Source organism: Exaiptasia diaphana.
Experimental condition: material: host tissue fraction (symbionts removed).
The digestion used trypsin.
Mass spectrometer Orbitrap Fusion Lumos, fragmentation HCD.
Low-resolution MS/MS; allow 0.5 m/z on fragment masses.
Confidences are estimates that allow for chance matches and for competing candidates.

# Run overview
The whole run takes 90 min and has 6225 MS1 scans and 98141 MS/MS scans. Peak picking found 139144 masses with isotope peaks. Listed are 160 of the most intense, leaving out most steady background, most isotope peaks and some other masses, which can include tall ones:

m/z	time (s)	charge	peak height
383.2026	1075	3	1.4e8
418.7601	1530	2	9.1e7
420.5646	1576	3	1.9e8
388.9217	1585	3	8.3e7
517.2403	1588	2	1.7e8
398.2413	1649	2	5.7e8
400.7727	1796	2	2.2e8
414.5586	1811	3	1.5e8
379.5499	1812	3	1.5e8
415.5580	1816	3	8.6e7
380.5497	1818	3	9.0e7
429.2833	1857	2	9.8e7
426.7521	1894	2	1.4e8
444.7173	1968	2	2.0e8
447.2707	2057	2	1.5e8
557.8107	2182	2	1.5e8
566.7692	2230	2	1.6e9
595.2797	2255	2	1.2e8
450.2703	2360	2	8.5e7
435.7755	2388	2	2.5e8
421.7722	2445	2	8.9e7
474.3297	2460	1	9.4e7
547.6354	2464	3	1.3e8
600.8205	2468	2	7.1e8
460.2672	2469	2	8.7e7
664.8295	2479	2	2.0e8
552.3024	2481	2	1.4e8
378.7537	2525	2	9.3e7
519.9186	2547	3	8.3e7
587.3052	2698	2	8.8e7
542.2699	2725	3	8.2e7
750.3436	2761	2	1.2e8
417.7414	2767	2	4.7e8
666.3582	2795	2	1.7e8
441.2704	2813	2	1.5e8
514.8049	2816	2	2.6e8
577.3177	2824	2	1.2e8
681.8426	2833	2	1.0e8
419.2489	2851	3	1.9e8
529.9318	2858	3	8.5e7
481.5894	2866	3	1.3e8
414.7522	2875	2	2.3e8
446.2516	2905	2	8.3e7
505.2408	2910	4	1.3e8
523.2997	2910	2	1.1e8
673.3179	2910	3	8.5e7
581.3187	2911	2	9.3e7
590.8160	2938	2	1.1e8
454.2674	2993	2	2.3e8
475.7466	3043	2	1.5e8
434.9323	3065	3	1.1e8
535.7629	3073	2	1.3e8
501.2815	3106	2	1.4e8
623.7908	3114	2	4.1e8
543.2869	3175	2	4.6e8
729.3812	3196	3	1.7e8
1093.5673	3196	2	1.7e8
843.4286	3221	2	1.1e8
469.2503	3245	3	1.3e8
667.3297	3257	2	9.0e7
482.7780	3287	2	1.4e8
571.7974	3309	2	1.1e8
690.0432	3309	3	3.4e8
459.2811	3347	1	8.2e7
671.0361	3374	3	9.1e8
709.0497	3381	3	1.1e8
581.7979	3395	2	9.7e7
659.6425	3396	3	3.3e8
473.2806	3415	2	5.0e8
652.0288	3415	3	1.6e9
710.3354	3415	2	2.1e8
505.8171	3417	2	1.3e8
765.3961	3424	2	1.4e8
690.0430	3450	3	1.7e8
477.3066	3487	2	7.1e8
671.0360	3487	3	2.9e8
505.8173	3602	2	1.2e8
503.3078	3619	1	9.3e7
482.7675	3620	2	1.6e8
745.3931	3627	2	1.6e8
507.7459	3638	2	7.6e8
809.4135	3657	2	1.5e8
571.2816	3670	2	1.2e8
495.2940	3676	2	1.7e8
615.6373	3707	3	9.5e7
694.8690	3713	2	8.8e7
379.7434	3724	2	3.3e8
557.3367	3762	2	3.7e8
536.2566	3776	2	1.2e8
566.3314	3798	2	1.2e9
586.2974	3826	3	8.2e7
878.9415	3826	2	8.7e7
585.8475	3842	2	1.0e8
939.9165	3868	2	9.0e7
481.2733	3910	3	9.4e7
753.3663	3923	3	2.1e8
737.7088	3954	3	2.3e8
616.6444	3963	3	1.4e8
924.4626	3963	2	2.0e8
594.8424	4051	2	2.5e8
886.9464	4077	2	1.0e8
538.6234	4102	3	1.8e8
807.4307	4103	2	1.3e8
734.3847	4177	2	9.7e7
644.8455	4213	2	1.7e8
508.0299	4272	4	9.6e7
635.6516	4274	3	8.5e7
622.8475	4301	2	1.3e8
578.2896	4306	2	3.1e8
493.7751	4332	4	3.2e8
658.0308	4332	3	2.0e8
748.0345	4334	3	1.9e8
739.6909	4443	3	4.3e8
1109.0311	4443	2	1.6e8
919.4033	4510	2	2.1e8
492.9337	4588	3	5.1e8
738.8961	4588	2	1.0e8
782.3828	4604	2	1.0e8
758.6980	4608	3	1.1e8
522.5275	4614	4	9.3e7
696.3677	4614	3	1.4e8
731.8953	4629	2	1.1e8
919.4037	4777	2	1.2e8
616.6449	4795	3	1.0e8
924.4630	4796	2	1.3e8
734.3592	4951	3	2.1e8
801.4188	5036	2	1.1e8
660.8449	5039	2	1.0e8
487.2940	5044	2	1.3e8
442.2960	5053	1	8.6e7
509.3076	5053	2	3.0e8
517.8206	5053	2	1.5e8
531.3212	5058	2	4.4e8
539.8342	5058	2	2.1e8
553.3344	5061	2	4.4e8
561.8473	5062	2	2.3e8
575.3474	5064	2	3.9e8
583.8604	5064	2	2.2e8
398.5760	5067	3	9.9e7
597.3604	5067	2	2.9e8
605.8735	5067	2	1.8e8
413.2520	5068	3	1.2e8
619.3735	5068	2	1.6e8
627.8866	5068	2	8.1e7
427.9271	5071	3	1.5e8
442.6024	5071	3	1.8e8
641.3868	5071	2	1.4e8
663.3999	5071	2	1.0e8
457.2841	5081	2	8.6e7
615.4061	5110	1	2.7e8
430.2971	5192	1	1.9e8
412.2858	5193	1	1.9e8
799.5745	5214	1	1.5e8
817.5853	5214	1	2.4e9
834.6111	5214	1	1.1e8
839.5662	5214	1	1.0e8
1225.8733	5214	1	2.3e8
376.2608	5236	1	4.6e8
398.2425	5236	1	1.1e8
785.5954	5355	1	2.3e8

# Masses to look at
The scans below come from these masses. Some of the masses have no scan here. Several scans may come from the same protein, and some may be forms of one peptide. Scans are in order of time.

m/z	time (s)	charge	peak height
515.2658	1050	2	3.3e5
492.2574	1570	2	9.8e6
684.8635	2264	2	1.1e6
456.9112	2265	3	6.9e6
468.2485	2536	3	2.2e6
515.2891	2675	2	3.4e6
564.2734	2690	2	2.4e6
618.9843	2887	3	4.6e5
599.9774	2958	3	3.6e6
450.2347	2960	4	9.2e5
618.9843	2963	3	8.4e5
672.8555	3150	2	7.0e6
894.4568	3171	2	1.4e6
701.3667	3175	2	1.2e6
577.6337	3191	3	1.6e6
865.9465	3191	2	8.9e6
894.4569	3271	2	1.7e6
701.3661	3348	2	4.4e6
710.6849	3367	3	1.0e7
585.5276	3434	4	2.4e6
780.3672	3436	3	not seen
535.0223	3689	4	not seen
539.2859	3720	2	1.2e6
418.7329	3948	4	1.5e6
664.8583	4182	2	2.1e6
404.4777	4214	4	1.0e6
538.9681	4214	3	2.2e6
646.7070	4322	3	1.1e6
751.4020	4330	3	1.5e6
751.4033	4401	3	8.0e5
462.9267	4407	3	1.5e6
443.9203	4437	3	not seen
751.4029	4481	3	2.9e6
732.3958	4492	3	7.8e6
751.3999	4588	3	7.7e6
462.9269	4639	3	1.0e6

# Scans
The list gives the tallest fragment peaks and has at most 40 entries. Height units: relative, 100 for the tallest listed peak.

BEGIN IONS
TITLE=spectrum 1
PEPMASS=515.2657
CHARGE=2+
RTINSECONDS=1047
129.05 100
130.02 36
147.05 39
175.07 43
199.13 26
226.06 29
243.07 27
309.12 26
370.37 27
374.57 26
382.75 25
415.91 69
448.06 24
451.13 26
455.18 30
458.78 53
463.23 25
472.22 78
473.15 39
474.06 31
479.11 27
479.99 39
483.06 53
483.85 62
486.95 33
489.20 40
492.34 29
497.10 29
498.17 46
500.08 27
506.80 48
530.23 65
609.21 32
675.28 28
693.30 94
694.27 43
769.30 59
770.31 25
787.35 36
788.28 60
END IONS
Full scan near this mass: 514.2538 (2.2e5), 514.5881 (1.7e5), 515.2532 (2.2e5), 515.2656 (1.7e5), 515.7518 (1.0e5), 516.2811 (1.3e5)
Sequence: GAAHYGGLQR, 0.99
From: Tight junction protein ZO-1-like (A0A913X555)
Peak assignments: 175.07 (y1+), 530.23 (y5+), 693.30 (y6+), 415.91 (y7++), 451.13 (y8++), 486.95 (y9++), 129.05 (b2+), 500.08 (b5+), 455.18 (y4-H2O+), 675.28 (y6-H2O+), 309.12 (a4+), 694.27 (y6+ isotope)

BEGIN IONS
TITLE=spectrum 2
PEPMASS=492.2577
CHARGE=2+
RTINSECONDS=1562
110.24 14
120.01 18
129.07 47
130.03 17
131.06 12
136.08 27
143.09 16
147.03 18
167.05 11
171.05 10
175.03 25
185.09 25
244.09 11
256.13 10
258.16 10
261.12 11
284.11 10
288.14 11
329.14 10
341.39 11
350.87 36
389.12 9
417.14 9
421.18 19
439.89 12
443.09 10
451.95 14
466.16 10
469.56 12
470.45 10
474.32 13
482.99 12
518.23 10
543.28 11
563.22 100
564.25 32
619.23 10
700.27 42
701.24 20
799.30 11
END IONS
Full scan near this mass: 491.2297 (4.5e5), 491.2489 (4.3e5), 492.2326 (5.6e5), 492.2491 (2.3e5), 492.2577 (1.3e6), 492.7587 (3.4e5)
Sequence: (ac)-AAVHPYQR, 0.95
From: Tight junction protein ZO-1-like (A0A913X555)
Peak assignments: 175.03 (y1+), 466.16 (y3+), 563.22 (y4+), 700.27 (y5+), 350.87 (y5++), 799.30 (y6+), 185.09 (b2+), 284.11 (b3+), 421.18 (b4+), 518.23 (b5+), 167.05 (b2-H2O+), 256.13 (a3+), 136.08 (immonium Y), 564.25 (y4+ isotope), 701.24 (y5+ isotope)

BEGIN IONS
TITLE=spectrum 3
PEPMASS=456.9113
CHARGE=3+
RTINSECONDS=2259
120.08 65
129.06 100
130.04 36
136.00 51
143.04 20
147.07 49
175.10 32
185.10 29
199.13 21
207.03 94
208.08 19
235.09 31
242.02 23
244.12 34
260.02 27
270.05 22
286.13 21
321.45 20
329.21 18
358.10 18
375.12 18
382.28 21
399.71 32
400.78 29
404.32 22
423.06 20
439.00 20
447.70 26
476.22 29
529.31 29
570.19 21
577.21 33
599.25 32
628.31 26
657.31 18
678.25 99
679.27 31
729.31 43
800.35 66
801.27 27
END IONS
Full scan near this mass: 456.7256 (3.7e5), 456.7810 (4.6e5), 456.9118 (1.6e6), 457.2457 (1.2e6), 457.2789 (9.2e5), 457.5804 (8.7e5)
Sequence: IKNSPGDSFYIK, 0.99
From: Tight junction protein ZO-1-like (A0A913X555)
Peak assignments: 147.07 (y1+), 260.02 (y2+), 423.06 (y3+), 570.19 (y4+), 657.31 (y5+), 329.21 (y5++), 628.31 (y11++), 242.02 (b2+), 129.06 (y1-H2O+), 120.08 (immonium F), 136.00 (immonium Y)

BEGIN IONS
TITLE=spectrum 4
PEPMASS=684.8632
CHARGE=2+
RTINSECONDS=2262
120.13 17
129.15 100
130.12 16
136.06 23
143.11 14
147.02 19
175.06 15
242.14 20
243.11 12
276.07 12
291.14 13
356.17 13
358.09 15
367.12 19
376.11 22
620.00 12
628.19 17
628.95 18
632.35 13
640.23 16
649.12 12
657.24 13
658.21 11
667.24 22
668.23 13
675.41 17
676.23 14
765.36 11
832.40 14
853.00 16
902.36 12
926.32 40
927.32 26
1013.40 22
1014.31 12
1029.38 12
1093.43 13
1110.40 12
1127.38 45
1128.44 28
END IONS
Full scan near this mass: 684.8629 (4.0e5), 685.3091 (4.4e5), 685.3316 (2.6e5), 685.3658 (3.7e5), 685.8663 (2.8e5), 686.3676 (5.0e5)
The same neutral mass as scan 3, in a different charge state and at about the same time. The peaks in common include that scan's b2+, y1+, y5+ and y11++.
Sequence: IKNSPGDSFYIK, 0.99
From: Tight junction protein ZO-1-like (A0A913X555)
Peak assignments: 147.02 (y1+), 657.24 (y5+), 926.32 (y8+), 1013.40 (y9+), 1127.38 (y10+), 628.19 (y11++), 242.14 (b2+), 356.17 (b3+), 129.15 (y1-H2O+), 640.23 (y5-NH3+), 1110.40 (y10-NH3+), 120.13 (immonium F), 136.06 (immonium Y), 927.32 (y8+ isotope), 1014.31 (y9+ isotope), 1128.44 (y10+ isotope)

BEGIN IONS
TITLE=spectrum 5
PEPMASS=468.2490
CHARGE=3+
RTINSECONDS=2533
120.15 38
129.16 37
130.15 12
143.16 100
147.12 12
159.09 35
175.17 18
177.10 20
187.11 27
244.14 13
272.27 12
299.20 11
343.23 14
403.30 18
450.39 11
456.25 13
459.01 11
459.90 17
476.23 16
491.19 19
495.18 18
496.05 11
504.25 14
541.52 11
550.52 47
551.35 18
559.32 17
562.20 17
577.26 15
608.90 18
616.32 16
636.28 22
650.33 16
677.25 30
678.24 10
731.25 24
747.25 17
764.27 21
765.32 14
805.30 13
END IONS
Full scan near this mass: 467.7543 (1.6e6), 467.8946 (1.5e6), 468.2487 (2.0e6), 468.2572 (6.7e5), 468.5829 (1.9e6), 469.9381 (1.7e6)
Sequence: DAVQALKDAGTSAR, 0.99
From: Tight junction protein ZO-1-like (A0A913X555)
Peak assignments: 175.17 (y1+), 491.19 (y5+), 562.20 (y6+), 677.25 (y7+), 805.30 (y8+), 403.30 (y8++), 459.90 (y9++), 495.18 (y10++), 559.32 (y11++), 608.90 (y12++), 187.11 (b2+), 476.23 (b10-H2O++), 159.09 (a2+), 678.24 (y7+ isotope)

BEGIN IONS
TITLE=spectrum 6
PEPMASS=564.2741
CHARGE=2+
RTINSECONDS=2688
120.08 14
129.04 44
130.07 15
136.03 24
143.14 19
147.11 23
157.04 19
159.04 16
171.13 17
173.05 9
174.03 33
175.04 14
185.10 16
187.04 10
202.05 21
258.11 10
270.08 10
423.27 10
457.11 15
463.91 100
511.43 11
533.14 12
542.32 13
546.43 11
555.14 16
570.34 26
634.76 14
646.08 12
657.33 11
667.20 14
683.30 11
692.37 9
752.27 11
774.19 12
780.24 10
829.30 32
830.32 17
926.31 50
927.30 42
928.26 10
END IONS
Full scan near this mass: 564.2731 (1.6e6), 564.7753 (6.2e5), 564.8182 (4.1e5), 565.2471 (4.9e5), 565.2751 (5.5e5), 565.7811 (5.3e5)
Compared with scan 4, this peptide measures about 241.18 Da lighter. Shared peaks include that scan's y1+, y5+ and y8+.
Sequence: NSPGDSFYIK, 0.99
From: Tight junction protein ZO-1-like (A0A913X555)
Peak assignments: 147.11 (y1+), 423.27 (y3+), 570.34 (y4+), 657.33 (y5+), 829.30 (y7+), 926.31 (y8+), 463.91 (y8++), 202.05 (b2+), 129.04 (y1-H2O+), 185.10 (b2-NH3+), 174.03 (a2+), 555.14 (precursor-H2O++), 120.08 (immonium F), 136.03 (immonium Y), 830.32 (y7+ isotope)

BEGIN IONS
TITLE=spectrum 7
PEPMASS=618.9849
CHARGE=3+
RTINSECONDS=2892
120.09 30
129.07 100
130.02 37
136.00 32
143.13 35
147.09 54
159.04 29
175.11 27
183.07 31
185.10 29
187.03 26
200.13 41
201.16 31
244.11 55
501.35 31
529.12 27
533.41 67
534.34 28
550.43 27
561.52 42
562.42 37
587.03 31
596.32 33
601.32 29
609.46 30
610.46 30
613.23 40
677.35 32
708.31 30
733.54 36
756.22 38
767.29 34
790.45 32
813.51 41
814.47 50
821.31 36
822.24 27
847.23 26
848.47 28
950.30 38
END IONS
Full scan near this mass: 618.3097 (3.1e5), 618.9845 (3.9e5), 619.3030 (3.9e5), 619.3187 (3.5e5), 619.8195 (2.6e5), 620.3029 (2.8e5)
Sequence: (cam)-RADELNPAEHYILEK, 0.75 / RAD(cam)ELNPAEHYILEK, 0.05 / none of these, 0.20
Localization is not certain.
From: Tight junction protein ZO-1-like (A0A913X555)
Peak assignments for the first candidate: 147.09 (y1+), 550.43 (y9++), 821.31 (y14++), 143.13 (b2++), 529.12 (b4+), 756.22 (b6+), 677.35 (b11++), 790.45 (b13++), 129.07 (y1-H2O+), 613.23 (precursor-H2O+++), 136.00 (immonium Y)

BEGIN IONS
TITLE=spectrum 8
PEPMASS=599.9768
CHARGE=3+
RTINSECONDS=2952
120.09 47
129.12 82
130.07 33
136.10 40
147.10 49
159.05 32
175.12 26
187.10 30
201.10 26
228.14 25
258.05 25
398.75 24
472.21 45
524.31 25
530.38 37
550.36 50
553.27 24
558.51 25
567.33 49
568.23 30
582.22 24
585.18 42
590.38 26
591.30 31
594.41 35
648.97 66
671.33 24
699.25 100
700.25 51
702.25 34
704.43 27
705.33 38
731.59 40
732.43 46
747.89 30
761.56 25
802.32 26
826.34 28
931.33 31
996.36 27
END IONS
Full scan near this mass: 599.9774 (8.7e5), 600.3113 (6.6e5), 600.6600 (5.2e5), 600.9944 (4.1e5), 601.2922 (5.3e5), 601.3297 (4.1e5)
Sequence: RADELNPAEHYILEK, 0.99
From: Tight junction protein ZO-1-like (A0A913X555)
Peak assignments: 147.10 (y1+), 802.32 (y6+), 931.33 (y7+), 550.36 (y9++), 524.31 (y13+++), 228.14 (b2+), 472.21 (b4+), 585.18 (b5+), 699.25 (b6+), 398.75 (b7++), 996.36 (b9+), 567.33 (b10++), 648.97 (b11++), 705.33 (b12++), 761.56 (b13++), 826.34 (b14++), 258.05 (y2-H2O+), 671.33 (a6+), 129.12 (a1+ or y1-H2O+), 136.10 (immonium Y), 700.25 (b6+ isotope)

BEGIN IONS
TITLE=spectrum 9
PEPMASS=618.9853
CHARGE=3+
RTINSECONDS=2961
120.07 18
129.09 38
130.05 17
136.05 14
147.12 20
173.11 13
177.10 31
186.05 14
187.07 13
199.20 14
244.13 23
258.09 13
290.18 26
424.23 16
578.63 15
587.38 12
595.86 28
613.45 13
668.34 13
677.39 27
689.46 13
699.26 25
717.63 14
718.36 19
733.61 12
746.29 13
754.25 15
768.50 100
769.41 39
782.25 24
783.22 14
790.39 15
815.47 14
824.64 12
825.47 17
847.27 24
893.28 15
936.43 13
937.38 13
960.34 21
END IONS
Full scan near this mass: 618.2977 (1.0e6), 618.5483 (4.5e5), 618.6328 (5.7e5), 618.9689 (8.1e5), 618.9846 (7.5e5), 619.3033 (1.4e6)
Sequence: RADELNPAEH(cam)YILEK, 0.25 / RADELNPAE(cam)HYILEK, 0.10 / none of these, 0.65
Localization is not certain.
From: Tight junction protein ZO-1-like (A0A913X555), if the peptide is right
Peak assignments for the first candidate: 147.12 (y1+), 699.26 (b6+), 595.86 (b10++), 677.39 (b11++), 790.39 (b13++), 258.09 (y2-H2O+), 668.34 (b11-H2O++), 129.09 (a1+ or y1-H2O+), 136.05 (immonium Y)

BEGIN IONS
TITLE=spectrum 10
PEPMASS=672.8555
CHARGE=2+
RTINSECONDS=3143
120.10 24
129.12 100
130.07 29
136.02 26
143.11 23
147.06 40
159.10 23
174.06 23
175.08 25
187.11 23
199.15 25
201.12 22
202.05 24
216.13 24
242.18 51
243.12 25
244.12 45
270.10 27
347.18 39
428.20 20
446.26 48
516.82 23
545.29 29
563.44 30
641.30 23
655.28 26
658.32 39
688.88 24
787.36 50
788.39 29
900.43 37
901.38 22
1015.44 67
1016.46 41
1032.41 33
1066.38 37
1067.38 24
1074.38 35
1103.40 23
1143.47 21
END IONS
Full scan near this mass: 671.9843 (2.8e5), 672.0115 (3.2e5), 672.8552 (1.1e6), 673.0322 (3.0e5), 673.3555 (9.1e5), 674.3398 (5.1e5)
Sequence: NSQDLELVVAEK, 0.99
From: Tight junction protein ZO-1-like (A0A913X555)
Peak assignments: 147.06 (y1+), 347.18 (y3+), 446.26 (y4+), 545.29 (y5+), 658.32 (y6+), 787.36 (y7+), 900.43 (y8+), 1015.44 (y9+), 1143.47 (y10+), 202.05 (b2+), 129.12 (y1-H2O+), 641.30 (y6-NH3+), 563.44 (y10-H2O++), 174.06 (a2+), 428.20 (y4-H2O+ or b4-NH3+), 788.39 (y7+ isotope), 901.38 (y8+ isotope), 1016.46 (y9+ isotope)

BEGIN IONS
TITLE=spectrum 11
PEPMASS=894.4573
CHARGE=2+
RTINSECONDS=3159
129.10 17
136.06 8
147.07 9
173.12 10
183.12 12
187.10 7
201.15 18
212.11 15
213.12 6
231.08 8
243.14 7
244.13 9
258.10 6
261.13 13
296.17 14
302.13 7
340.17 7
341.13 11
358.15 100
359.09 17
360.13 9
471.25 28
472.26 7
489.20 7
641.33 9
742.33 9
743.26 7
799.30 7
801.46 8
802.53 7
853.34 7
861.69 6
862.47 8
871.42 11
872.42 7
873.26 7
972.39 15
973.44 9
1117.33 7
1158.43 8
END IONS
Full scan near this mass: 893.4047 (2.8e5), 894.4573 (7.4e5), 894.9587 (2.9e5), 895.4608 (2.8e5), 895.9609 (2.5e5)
Sequence: VTLSNDE(cam)TETGIIPNK, 0.70 / VTLSND(cam)ETETGIIPNK, 0.20
Localization is not certain.
From: Tight junction protein ZO-1-like (A0A913X555)
Peak assignments for the first candidate: 147.07 (y1+), 261.13 (y2+), 358.15 (y3+), 471.25 (y4+), 641.33 (y6+), 742.33 (y7+), 871.42 (y8+), 972.39 (y9+), 1158.43 (y10+), 201.15 (b2+), 129.10 (y1-H2O+), 243.14 (y2-H2O+), 244.13 (y2-NH3+), 340.17 (y3-H2O+), 341.13 (y3-NH3+), 853.34 (y8-H2O+), 183.12 (b2-H2O+), 296.17 (b3-H2O+), 799.30 (b7-NH3+), 173.12 (a2+), 359.09 (y3+ isotope), 472.26 (y4+ isotope), 872.42 (y8+ isotope), 973.44 (y9+ isotope)

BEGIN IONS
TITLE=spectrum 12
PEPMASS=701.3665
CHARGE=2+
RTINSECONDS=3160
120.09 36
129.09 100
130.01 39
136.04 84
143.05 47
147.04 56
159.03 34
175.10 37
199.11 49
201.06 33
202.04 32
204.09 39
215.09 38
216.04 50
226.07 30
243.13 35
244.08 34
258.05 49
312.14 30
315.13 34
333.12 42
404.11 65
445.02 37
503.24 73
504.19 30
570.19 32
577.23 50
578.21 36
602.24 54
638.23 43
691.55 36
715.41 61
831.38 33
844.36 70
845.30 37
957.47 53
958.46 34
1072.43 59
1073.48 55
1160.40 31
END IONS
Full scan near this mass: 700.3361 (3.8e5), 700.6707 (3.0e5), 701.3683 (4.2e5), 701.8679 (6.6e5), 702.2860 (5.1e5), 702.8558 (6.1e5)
Against scan 10, this peptide measures about 57.02 Da heavier. Shared peaks include that scan's y1+. Moved by the same mass: that scan's y3+ to 404.11, y4+ to 503.24, y5+ to 602.24, y6+ to 715.41, y7+ to 844.36.
Sequence: NSQDLELVVAE(cam)K, 0.75 / none of these, 0.25
From: Tight junction protein ZO-1-like (A0A913X555), if the peptide is right
Peak assignments: 147.04 (y1+), 333.12 (y2+), 404.11 (y3+), 503.24 (y4+), 602.24 (y5+), 715.41 (y6+), 844.36 (y7+), 957.47 (y8+), 1072.43 (y9+), 445.02 (b4+), 129.09 (y1-H2O+), 312.14 (b3-H2O+), 504.19 (y4+ isotope), 845.30 (y7+ isotope), 958.46 (y8+ isotope)

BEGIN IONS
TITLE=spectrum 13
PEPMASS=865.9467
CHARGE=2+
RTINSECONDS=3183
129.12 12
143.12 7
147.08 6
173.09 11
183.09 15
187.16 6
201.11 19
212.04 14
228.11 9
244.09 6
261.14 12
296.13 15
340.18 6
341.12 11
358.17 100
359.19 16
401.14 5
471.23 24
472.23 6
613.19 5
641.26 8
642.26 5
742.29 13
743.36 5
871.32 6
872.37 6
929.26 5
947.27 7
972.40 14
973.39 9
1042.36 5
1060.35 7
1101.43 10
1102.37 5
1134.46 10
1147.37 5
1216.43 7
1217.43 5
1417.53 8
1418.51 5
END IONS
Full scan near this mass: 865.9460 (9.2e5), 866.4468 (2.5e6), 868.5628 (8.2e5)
Sequence: VTLSNDETETGIIPNK, 0.99
From: Tight junction protein ZO-1-like (A0A913X555)
Peak assignments: 147.08 (y1+), 261.14 (y2+), 358.17 (y3+), 471.23 (y4+), 641.26 (y6+), 742.29 (y7+), 871.32 (y8+), 972.40 (y9+), 1101.43 (y10+), 1216.43 (y11+), 1417.53 (y13+), 201.11 (b2+), 401.14 (b4+), 1147.37 (b11+), 129.12 (y1-H2O+), 244.09 (y2-NH3+), 340.18 (y3-H2O+), 341.12 (y3-NH3+), 183.09 (b2-H2O+), 296.13 (b3-H2O+), 613.19 (b6-NH3+), 173.09 (a2+), 359.19 (y3+ isotope), 472.23 (y4+ isotope), 743.36 (y7+ isotope), 973.39 (y9+ isotope), 1102.37 (y10+ isotope), 1217.43 (y11+ isotope), 1418.51 (y13+ isotope)

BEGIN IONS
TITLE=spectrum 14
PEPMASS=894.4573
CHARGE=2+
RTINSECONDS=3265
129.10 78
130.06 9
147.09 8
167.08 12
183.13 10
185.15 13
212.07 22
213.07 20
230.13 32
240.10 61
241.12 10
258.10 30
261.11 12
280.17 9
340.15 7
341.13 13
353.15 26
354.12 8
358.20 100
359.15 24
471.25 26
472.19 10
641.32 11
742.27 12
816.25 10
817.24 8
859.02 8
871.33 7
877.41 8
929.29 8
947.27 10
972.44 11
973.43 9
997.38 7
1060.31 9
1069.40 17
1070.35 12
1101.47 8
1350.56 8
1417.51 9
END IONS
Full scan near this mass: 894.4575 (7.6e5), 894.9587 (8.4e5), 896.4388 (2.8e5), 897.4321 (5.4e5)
Against scan 13, the neutral mass is about 57.02 Da heavier. The peaks in common include that scan's y3+, y4+, y6+, y7+, y8+, y9+, y10+ and y13+. Moved by the same mass: that scan's b2+ to 258.10.
Sequence: (cam)-VTLSNDETETGIIPNK, 0.70 / none of these, 0.30
From: Tight junction protein ZO-1-like (A0A913X555), if the peptide is right
Peak assignments: 147.09 (y1+), 261.11 (y2+), 358.20 (y3+), 471.25 (y4+), 641.32 (y6+), 742.27 (y7+), 871.33 (y8+), 972.44 (y9+), 1101.47 (y10+), 1417.51 (y13+), 258.10 (b2+), 816.25 (b7+), 340.15 (y3-H2O+), 341.13 (y3-NH3+), 240.10 (b2-H2O+), 353.15 (b3-H2O+), 129.10 (a1+), 230.13 (a2+), 359.15 (y3+ isotope), 472.19 (y4+ isotope)

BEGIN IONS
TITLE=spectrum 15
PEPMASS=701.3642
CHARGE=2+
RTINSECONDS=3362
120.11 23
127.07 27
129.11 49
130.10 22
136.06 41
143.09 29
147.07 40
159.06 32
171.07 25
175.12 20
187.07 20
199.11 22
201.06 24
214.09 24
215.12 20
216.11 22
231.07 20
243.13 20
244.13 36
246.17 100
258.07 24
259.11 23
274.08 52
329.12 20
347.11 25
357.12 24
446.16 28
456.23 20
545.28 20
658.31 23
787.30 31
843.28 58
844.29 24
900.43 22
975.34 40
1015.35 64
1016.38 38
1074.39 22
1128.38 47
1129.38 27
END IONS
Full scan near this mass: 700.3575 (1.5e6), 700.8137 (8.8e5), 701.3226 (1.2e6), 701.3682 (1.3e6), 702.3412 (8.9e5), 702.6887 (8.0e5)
Relative to scan 10, this peptide measures about 57.02 Da heavier. Recurring here: that scan's y1+, y3+, y4+, y5+, y6+, y7+, y8+ and y9+.
Sequence: (cam)-NSQDLELVVAEK, 0.65 / none of these, 0.35
From: Tight junction protein ZO-1-like (A0A913X555), if the peptide is right
Peak assignments: 147.07 (y1+), 347.11 (y3+), 446.16 (y4+), 545.28 (y5+), 658.31 (y6+), 787.30 (y7+), 900.43 (y8+), 1015.35 (y9+), 129.11 (y1-H2O+), 258.07 (y2-H2O+), 329.12 (y3-H2O+), 231.07 (a2+), 1016.38 (y9+ isotope)

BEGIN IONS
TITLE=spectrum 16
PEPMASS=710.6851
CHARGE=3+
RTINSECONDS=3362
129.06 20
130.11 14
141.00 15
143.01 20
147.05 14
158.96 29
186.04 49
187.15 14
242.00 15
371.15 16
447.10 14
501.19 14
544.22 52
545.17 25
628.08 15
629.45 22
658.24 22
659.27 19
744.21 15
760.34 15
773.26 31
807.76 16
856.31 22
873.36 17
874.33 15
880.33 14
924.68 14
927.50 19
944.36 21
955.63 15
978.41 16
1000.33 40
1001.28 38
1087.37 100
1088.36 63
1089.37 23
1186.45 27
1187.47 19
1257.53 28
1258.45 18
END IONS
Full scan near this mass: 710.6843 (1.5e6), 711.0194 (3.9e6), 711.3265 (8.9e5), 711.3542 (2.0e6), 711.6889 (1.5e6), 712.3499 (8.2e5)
Sequence: ANANQGFGIAVSGGLDNPHYK, 0.99
From: Tight junction protein ZO-1-like (A0A913X555)
Peak assignments: 147.05 (y1+), 447.10 (y3+), 544.22 (y4+), 658.24 (y5+), 773.26 (y6+), 1000.33 (y9+), 501.19 (y9++), 1087.37 (y10+), 1186.45 (y11+), 1257.53 (y12+), 629.45 (y12++), 880.33 (y17++), 186.04 (b2+), 371.15 (b4+), 760.34 (b8+), 873.36 (b9+), 944.36 (b10+), 856.31 (b9-NH3+), 129.06 (y1-H2O+ or b3++), 545.17 (y4+ isotope), 1088.36 (y10+ isotope), 1258.45 (y12+ isotope)

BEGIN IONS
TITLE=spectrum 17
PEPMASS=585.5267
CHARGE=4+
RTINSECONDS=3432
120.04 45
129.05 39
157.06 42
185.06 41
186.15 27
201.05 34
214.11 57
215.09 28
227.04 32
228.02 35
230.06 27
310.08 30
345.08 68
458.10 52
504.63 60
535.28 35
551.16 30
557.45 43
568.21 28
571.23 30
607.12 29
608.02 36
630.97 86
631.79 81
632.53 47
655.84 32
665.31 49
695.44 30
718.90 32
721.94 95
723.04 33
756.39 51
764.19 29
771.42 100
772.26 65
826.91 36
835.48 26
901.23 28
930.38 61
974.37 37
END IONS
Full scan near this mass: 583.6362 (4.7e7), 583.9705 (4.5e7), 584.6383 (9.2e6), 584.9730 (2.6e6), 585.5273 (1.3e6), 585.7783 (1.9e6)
Sequence: DNDIIVQVNDVNVEHC(cam)YHR, 0.99
From: Tight junction protein ZO-1-like (A0A913X555)
Peak assignments: 901.23 (y6+), 607.12 (y9++), 721.94 (y11++), 771.42 (y12++), 835.48 (y13++), 557.45 (y13+++), 230.06 (b2+), 345.08 (b3+), 458.10 (b4+), 571.23 (b5+)

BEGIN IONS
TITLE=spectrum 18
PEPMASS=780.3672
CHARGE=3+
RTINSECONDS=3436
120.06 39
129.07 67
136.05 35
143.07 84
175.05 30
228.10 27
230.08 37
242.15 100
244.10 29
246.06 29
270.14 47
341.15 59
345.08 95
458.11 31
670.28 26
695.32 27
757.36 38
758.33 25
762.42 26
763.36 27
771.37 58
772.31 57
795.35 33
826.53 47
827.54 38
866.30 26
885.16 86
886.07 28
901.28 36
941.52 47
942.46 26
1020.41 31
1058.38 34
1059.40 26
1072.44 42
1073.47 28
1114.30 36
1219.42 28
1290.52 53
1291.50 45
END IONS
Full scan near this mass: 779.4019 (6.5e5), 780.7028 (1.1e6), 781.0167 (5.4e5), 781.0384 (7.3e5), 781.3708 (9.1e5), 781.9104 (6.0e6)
Same neutral mass as scan 17, at another charge and at about the same time. The peaks in common include scan 17's b2+, b3+, b4+, y6+ and y12++.
Sequence: DNDIIVQVNDVNVEHC(cam)YHR, 0.99
From: Tight junction protein ZO-1-like (A0A913X555)
Peak assignments: 175.05 (y1+), 772.31 (y5+), 901.28 (y6+), 1114.30 (y8+), 771.37 (y12++), 885.16 (y14++), 941.52 (y15++), 230.08 (b2+), 345.08 (b3+), 458.11 (b4+), 670.28 (b6+), 762.42 (y12-H2O++), 136.05 (immonium Y)

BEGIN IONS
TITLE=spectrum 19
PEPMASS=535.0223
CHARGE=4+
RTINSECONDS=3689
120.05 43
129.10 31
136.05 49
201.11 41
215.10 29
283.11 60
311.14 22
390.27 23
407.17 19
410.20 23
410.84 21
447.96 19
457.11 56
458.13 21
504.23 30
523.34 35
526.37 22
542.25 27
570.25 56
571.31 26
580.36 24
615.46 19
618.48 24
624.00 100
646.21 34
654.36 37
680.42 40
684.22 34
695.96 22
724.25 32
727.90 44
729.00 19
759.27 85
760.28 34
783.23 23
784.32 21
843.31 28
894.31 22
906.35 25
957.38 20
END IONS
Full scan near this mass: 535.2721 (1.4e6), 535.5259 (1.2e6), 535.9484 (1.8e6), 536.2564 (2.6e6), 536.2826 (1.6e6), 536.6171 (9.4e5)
Sequence: RGDQILM(ox)ANDIDFKDITR, 0.90
From: Tight junction protein ZO-1-like (A0A913X555)
Peak assignments: 504.23 (y4+), 390.27 (y6++), 894.31 (y7+), 447.96 (y7++), 654.36 (y11++), 727.90 (y12++), 523.34 (y13+++), 457.11 (b4+), 570.25 (b5+), 311.14 (b3-H2O+), 129.10 (a1+), 542.25 (a5+), 120.05 (immonium F), 458.13 (b4+ isotope), 571.31 (b5+ isotope)

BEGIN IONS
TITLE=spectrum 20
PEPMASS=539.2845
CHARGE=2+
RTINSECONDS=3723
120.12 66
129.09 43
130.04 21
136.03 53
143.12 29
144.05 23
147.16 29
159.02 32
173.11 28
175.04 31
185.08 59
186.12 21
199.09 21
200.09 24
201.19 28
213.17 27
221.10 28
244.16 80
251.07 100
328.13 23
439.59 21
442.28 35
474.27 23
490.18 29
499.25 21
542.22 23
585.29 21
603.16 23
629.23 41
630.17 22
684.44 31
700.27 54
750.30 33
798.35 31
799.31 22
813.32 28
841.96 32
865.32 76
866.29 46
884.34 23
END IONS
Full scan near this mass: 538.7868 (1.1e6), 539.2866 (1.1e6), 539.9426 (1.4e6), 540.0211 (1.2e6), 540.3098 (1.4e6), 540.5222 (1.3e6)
Sequence: VLDFLE(cam)ER, 0.40 / VLDFLEE(cam)R, 0.35 / none of these, 0.25
Localization is not certain.
From: Tight junction protein ZO-1-like (A0A913X555), if the peptide is right
Peak assignments for the first candidate: 175.04 (y1+), 490.18 (y3+), 603.16 (y4+), 750.30 (y5+), 865.32 (y6+), 213.17 (b2+), 328.13 (b3+), 585.29 (y4-H2O+), 185.08 (a2+), 120.12 (immonium F), 866.29 (y6+ isotope)

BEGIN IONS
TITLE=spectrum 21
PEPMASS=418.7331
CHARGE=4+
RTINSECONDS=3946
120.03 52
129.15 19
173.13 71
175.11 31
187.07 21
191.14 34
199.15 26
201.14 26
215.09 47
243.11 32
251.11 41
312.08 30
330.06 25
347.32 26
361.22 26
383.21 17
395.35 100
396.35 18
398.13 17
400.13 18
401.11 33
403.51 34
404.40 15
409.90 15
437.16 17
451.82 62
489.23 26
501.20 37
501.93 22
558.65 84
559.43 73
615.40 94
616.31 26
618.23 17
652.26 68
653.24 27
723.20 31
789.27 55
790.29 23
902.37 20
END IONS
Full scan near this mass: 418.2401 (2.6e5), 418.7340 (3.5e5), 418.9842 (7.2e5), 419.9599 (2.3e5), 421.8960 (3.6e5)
Sequence: IESLLDVLHYKGER, 0.99
From: Tight junction protein ZO-1-like (A0A913X555)
Peak assignments: 175.11 (y1+), 361.22 (y3+), 489.23 (y4+), 652.26 (y5+), 789.27 (y6+), 395.35 (y6++), 902.37 (y7+), 451.82 (y7++), 501.20 (y8++), 558.65 (y9++), 615.40 (y10++), 243.11 (b2+), 330.06 (b3+), 312.08 (b3-H2O+), 215.09 (a2+), 653.24 (y5+ isotope), 790.29 (y6+ isotope)

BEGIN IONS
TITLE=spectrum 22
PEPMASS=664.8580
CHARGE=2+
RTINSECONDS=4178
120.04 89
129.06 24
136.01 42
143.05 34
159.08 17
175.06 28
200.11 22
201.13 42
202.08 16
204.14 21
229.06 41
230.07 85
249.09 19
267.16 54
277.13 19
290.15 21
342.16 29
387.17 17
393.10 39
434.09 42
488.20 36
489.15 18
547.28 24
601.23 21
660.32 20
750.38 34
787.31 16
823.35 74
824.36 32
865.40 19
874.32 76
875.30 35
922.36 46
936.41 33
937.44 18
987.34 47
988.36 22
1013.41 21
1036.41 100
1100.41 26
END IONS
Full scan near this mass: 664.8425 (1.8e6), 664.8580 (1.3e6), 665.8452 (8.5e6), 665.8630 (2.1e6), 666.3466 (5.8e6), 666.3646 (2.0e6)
Sequence: DILLSE(cam)LPTDR, 0.90
From: Tight junction protein ZO-1-like (A0A913X555)
Peak assignments: 175.06 (y1+), 290.15 (y2+), 488.20 (y4+), 601.23 (y5+), 787.31 (y6+), 874.32 (y7+), 987.34 (y8+), 1100.41 (y9+), 229.06 (b2+), 342.16 (b3+), 201.13 (a2+), 875.30 (y7+ isotope), 988.36 (y8+ isotope)

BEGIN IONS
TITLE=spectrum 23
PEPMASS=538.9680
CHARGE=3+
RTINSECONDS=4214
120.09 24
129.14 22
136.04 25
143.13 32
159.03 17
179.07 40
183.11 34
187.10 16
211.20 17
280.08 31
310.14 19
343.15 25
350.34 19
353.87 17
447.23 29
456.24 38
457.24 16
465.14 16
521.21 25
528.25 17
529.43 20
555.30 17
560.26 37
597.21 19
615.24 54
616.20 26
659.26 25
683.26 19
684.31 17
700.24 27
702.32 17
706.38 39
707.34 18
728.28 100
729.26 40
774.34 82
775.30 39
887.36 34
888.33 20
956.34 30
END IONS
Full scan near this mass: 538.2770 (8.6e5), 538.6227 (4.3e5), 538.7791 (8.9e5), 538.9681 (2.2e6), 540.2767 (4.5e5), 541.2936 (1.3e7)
Sequence: ERIESLLDVLHYK, 0.99
From: Tight junction protein ZO-1-like (A0A913X555)
Peak assignments: 310.14 (y2+), 447.23 (y3+), 560.26 (y4+), 659.26 (y5+), 774.34 (y6+), 887.36 (y7+), 615.24 (b5+), 728.28 (b6+), 956.34 (b8+), 597.21 (b5-H2O+), 528.25 (b4+ or b9++), 136.04 (immonium Y), 616.20 (b5+ isotope), 729.26 (b6+ isotope), 775.30 (y6+ isotope), 888.33 (y7+ isotope)

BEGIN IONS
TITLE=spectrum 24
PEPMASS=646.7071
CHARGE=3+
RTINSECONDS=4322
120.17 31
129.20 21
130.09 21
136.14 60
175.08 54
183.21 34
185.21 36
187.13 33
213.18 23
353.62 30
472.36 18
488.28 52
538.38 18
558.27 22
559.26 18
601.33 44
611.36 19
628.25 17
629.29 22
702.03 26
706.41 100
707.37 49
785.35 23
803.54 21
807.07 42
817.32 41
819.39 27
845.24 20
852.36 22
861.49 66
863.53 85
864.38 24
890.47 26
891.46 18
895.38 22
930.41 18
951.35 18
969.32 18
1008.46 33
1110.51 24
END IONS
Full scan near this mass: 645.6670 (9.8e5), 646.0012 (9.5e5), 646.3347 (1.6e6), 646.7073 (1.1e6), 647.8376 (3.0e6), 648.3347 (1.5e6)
Compared with scan 22, the neutral mass is about 609.40 Da heavier. The peaks in common include that scan's y1+, y4+ and y5+.
Sequence: VLLANRDILLSELPTDR, 0.99
From: Tight junction protein ZO-1-like (A0A913X555)
Peak assignments: 175.08 (y1+), 488.28 (y4+), 601.33 (y5+), 817.32 (y7+), 930.41 (y8+), 807.07 (y14++), 538.38 (y14+++), 863.53 (y15++), 213.18 (b2+), 895.38 (b8+), 1008.46 (b9+), 185.21 (a2+)

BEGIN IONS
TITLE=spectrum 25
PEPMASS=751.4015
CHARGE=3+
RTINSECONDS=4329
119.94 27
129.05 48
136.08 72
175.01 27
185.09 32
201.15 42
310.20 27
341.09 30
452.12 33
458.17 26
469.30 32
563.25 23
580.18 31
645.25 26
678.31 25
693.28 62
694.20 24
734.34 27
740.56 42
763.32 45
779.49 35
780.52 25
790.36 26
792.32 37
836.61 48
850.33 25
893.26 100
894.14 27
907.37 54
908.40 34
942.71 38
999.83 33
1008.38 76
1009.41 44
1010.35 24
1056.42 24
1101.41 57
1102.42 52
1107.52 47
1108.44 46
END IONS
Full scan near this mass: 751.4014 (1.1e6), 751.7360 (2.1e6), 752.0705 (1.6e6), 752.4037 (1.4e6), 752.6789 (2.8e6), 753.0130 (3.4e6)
Sequence: TGDTSIVVSD(cam)IVTGSPAHGLLR, 0.30 / none of these, 0.70
From: Tight junction protein ZO-1-like (A0A913X555), if the peptide is right
Peak assignments: 175.01 (y1+), 201.15 (y3++), 458.17 (y4+), 763.32 (y7+), 850.33 (y8+), 907.37 (y9+), 1008.38 (y10+), 1107.52 (y11+), 740.56 (y14++), 790.36 (y15++), 908.40 (y9+ isotope), 1009.41 (y10+ isotope)

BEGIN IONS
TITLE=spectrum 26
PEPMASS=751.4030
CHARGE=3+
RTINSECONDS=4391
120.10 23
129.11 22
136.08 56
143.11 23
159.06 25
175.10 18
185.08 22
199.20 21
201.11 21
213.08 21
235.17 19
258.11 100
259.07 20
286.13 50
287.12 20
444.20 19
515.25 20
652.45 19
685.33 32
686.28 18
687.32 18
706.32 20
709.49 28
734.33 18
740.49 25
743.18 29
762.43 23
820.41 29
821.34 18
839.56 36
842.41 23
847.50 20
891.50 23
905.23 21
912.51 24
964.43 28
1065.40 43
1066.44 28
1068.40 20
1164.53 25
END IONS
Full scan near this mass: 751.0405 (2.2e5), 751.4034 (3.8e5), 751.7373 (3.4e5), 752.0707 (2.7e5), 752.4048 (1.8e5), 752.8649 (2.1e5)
Sequence: no peptide assigned

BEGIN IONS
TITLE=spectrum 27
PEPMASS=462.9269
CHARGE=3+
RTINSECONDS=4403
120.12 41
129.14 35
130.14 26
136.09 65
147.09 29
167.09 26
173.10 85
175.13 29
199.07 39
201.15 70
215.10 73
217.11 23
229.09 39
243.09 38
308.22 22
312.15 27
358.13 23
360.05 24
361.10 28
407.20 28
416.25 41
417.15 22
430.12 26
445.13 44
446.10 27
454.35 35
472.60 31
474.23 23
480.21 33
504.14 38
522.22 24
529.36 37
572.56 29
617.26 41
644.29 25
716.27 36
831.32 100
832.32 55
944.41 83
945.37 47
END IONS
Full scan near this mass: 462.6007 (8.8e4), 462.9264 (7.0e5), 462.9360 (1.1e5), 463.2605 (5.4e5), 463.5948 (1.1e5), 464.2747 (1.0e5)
Against scan 21, the neutral mass is about 285.14 Da lighter. The peaks in common include that scan's b2+. Shifted by that mass, divided by the ion's charge: that scan's y6+ to 504.14 (y3+ here), y7+ to 617.26 (y4+ here), y9++ to 416.25 (y6++ here), y10++ to 472.60 (y7++ here).
Sequence: IESLLDVLH(cam)YK, 0.75 / none of these, 0.25
From: Tight junction protein ZO-1-like (A0A913X555), if the peptide is right
Peak assignments: 147.09 (y1+), 504.14 (y3+), 617.26 (y4+), 716.27 (y5+), 831.32 (y6+), 416.25 (y6++), 944.41 (y7+), 472.60 (y7++), 529.36 (y8++), 572.56 (y9++), 243.09 (b2+), 407.20 (y6-H2O++), 312.15 (b3-H2O+), 215.10 (a2+), 136.09 (immonium Y), 832.32 (y6+ isotope), 945.37 (y7+ isotope)

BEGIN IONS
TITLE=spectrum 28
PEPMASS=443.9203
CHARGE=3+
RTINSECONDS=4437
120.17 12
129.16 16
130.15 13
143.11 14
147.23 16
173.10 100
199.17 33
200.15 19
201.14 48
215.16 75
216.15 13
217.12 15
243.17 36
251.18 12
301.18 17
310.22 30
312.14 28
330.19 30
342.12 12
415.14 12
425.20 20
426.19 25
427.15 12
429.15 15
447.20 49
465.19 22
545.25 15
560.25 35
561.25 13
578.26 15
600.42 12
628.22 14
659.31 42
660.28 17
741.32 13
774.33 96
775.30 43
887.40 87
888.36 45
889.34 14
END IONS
Compared with scan 23, the neutral mass is about 285.14 Da lighter. The peaks in common include that scan's y2+, y3+, y4+, y5+, y6+ and y7+.
Sequence: IESLLDVLHYK, 0.99
From: Tight junction protein ZO-1-like (A0A913X555)
Peak assignments: 147.23 (y1+), 310.22 (y2+), 447.20 (y3+), 560.25 (y4+), 659.31 (y5+), 774.33 (y6+), 887.40 (y7+), 243.17 (b2+), 129.16 (y1-H2O+), 429.15 (y3-H2O+), 312.14 (b3-H2O+), 425.20 (b4-H2O+), 215.16 (a2+), 415.14 (a4+), 330.19 (b3+ or y5++), 561.25 (y4+ isotope), 660.28 (y5+ isotope), 775.30 (y6+ isotope), 888.36 (y7+ isotope)

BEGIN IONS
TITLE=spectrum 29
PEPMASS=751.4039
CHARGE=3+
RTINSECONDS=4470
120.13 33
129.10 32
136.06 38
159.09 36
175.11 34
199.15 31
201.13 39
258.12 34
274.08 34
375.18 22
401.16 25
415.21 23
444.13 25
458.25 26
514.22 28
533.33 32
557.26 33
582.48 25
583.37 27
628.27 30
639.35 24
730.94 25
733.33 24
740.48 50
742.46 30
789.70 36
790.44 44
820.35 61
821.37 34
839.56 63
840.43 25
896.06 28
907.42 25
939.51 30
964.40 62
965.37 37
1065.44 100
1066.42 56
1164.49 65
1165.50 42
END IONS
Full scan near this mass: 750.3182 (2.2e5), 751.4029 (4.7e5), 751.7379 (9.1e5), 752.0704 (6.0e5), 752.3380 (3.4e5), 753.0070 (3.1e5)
Sequence: TGDTSIVVSDIVTGSPAH(cam)GLLR, 0.70 / none of these, 0.30
From: Tight junction protein ZO-1-like (A0A913X555), if the peptide is right
Peak assignments: 175.11 (y1+), 401.16 (y3+), 201.13 (y3++), 458.25 (y4+), 820.35 (y7+), 907.42 (y8+), 964.40 (y9+), 1065.44 (y10+), 533.33 (y10++), 1164.49 (y11+), 582.48 (y11++), 639.35 (y12++), 740.48 (y14++), 789.70 (y15++), 839.56 (y16++), 896.06 (y17++), 939.51 (y18++), 159.09 (b2+), 274.08 (b3+), 375.18 (b4+), 444.13 (b5-H2O+), 821.37 (y7+ isotope), 965.37 (y9+ isotope), 1066.42 (y10+ isotope), 1165.50 (y11+ isotope)

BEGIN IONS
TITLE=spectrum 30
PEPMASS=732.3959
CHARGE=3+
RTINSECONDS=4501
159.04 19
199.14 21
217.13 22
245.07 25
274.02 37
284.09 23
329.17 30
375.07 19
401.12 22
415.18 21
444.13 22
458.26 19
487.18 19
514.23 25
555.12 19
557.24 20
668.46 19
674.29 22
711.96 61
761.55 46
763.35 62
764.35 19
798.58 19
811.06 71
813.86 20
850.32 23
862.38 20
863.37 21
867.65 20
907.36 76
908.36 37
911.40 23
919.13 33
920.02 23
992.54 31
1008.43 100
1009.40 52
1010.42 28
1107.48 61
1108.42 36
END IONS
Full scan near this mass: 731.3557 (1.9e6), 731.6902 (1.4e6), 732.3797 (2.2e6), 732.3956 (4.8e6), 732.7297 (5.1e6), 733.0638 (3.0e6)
Sequence: TGDTSIVVSDIVTGSPAHGLLR, 0.99
From: Tight junction protein ZO-1-like (A0A913X555)
Peak assignments: 401.12 (y3+), 458.26 (y4+), 763.35 (y7+), 850.32 (y8+), 907.36 (y9+), 1008.43 (y10+), 1107.48 (y11+), 668.46 (y13++), 711.96 (y14++), 761.55 (y15++), 811.06 (y16++), 867.65 (y17++), 911.40 (y18++), 159.04 (b2+), 274.02 (b3+), 375.07 (b4+), 674.29 (b7+), 444.13 (b5-H2O+), 557.24 (b6-H2O+), 764.35 (y7+ isotope), 908.36 (y9+ isotope), 1009.40 (y10+ isotope), 1108.42 (y11+ isotope)

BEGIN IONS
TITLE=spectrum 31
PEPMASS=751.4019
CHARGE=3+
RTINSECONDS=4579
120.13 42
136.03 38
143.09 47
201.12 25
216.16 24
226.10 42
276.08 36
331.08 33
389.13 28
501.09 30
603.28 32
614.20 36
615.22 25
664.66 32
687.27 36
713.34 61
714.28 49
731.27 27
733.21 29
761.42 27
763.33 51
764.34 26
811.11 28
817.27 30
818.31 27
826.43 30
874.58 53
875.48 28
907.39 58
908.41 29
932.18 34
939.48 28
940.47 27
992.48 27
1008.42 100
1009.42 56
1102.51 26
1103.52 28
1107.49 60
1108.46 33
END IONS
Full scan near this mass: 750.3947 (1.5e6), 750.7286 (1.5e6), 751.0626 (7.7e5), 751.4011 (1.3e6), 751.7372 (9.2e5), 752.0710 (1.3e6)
Sequence: (cam)-TGDTSIVVSDIVTGSPAHGLLR, 0.20 / TGD(cam)TSIVVSDIVTGSPAHGLLR, 0.10 / none of these, 0.70
Localization is not certain.
From: Tight junction protein ZO-1-like (A0A913X555), if the peptide is right
Peak assignments for the first candidate: 201.12 (y3++), 763.33 (y7+), 907.39 (y9+), 1008.42 (y10+), 1107.49 (y11+), 761.42 (y15++), 811.11 (y16++), 331.08 (b3+), 731.27 (b7+), 501.09 (b5-H2O+), 614.20 (b6-H2O+ or b12-H2O++), 764.34 (y7+ isotope), 908.41 (y9+ isotope), 1009.42 (y10+ isotope), 1108.46 (y11+ isotope)

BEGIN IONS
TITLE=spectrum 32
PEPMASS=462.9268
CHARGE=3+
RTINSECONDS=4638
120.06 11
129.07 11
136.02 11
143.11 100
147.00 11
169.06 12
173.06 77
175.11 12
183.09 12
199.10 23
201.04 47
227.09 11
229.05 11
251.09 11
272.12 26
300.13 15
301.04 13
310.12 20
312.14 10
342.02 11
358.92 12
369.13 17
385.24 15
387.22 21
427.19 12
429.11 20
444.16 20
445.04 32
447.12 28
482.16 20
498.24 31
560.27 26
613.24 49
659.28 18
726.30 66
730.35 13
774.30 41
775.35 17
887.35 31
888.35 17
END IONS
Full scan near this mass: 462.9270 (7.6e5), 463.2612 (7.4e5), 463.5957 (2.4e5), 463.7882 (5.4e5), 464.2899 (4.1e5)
Relative to scan 28, this peptide measures about 57.02 Da heavier. The peaks in common include that scan's y1+, y2+, y3+, y4+, y5+, y6+ and y7+. Shifted by that mass: scan 28's b2+ to 300.13.
Sequence: (cam)-IESLLDVLHYK, 0.60 / IE(cam)SLLDVLHYK, 0.10 / none of these, 0.30
Localization is not certain.
From: Tight junction protein ZO-1-like (A0A913X555), if the peptide is right
Peak assignments for the first candidate: 147.00 (y1+), 310.12 (y2+), 447.12 (y3+), 560.27 (y4+), 659.28 (y5+), 774.30 (y6+), 887.35 (y7+), 444.16 (y7++), 300.13 (b2+), 387.22 (b3+), 613.24 (b5+), 129.07 (y1-H2O+), 429.11 (y3-H2O+), 369.13 (b3-H2O+), 482.16 (b4-H2O+), 143.11 (a1+), 272.12 (a2+), 136.02 (immonium Y), 775.35 (y6+ isotope), 888.35 (y7+ isotope)

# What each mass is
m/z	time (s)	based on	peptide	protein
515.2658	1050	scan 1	GAAHYGGLQR	Tight junction protein ZO-1-like (A0A913X555)
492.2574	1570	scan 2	(ac)-AAVHPYQR	Tight junction protein ZO-1-like (A0A913X555)
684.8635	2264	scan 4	IKNSPGDSFYIK	Tight junction protein ZO-1-like (A0A913X555)
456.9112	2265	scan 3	IKNSPGDSFYIK	Tight junction protein ZO-1-like (A0A913X555)
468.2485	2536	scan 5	DAVQALKDAGTSAR	Tight junction protein ZO-1-like (A0A913X555)
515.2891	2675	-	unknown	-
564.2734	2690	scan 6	NSPGDSFYIK	Tight junction protein ZO-1-like (A0A913X555)
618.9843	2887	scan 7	(cam)-RADELNPAEHYILEK (site uncertain)	Tight junction protein ZO-1-like (A0A913X555)
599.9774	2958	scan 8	RADELNPAEHYILEK	Tight junction protein ZO-1-like (A0A913X555)
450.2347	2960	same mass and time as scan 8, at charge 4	RADELNPAEHYILEK	Tight junction protein ZO-1-like (A0A913X555)
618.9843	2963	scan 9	RADELNPAEH(cam)YILEK (only a guess)	Tight junction protein ZO-1-like (A0A913X555), if the peptide is right
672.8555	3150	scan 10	NSQDLELVVAEK	Tight junction protein ZO-1-like (A0A913X555)
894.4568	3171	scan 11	VTLSNDE(cam)TETGIIPNK (site uncertain)	Tight junction protein ZO-1-like (A0A913X555)
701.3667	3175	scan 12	NSQDLELVVAE(cam)K (uncertain)	Tight junction protein ZO-1-like (A0A913X555), if the peptide is right
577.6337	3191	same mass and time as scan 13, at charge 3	VTLSNDETETGIIPNK	Tight junction protein ZO-1-like (A0A913X555)
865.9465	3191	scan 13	VTLSNDETETGIIPNK	Tight junction protein ZO-1-like (A0A913X555)
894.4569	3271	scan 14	(cam)-VTLSNDETETGIIPNK (uncertain)	Tight junction protein ZO-1-like (A0A913X555), if the peptide is right
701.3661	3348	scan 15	(cam)-NSQDLELVVAEK (uncertain)	Tight junction protein ZO-1-like (A0A913X555), if the peptide is right
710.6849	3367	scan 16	ANANQGFGIAVSGGLDNPHYK	Tight junction protein ZO-1-like (A0A913X555)
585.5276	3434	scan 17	DNDIIVQVNDVNVEHC(cam)YHR	Tight junction protein ZO-1-like (A0A913X555)
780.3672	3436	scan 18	DNDIIVQVNDVNVEHC(cam)YHR	Tight junction protein ZO-1-like (A0A913X555)
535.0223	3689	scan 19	RGDQILM(ox)ANDIDFKDITR	Tight junction protein ZO-1-like (A0A913X555)
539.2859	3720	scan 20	VLDFLE(cam)ER (only a guess)	Tight junction protein ZO-1-like (A0A913X555), if the peptide is right
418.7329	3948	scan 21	IESLLDVLHYKGER	Tight junction protein ZO-1-like (A0A913X555)
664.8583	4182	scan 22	DILLSE(cam)LPTDR	Tight junction protein ZO-1-like (A0A913X555)
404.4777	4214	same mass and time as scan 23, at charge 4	ERIESLLDVLHYK	Tight junction protein ZO-1-like (A0A913X555)
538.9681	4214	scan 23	ERIESLLDVLHYK	Tight junction protein ZO-1-like (A0A913X555)
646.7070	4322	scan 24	VLLANRDILLSELPTDR	Tight junction protein ZO-1-like (A0A913X555)
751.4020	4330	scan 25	TGDTSIVVSD(cam)IVTGSPAHGLLR (only a guess)	Tight junction protein ZO-1-like (A0A913X555), if the peptide is right
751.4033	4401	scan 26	unknown	-
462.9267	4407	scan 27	IESLLDVLH(cam)YK (uncertain)	Tight junction protein ZO-1-like (A0A913X555), if the peptide is right
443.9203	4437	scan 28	IESLLDVLHYK	Tight junction protein ZO-1-like (A0A913X555)
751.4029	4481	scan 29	TGDTSIVVSDIVTGSPAH(cam)GLLR (uncertain)	Tight junction protein ZO-1-like (A0A913X555), if the peptide is right
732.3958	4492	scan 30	TGDTSIVVSDIVTGSPAHGLLR	Tight junction protein ZO-1-like (A0A913X555)
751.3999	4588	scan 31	(cam)-TGDTSIVVSDIVTGSPAHGLLR (only a guess)	Tight junction protein ZO-1-like (A0A913X555), if the peptide is right
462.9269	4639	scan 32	(cam)-IESLLDVLHYK (uncertain)	Tight junction protein ZO-1-like (A0A913X555), if the peptide is right

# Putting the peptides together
- Scans 1, 2, 3, 4, 5, 6, 7, 8, 10, 11, 13, 16, 17, 18, 19, 21, 22, 23, 24, 28 and 30: 17 peptides of Tight junction protein ZO-1-like (A0A913X555). These scans cover residues 2-26, 53-68, 200-214, 222-297, 367-376, 402-413, 725-742, 770-781 and 821-836 of its 1708 residues. Scans 9, 12, 14, 15, 20, 25, 27, 29, 31 and 32 may belong here too.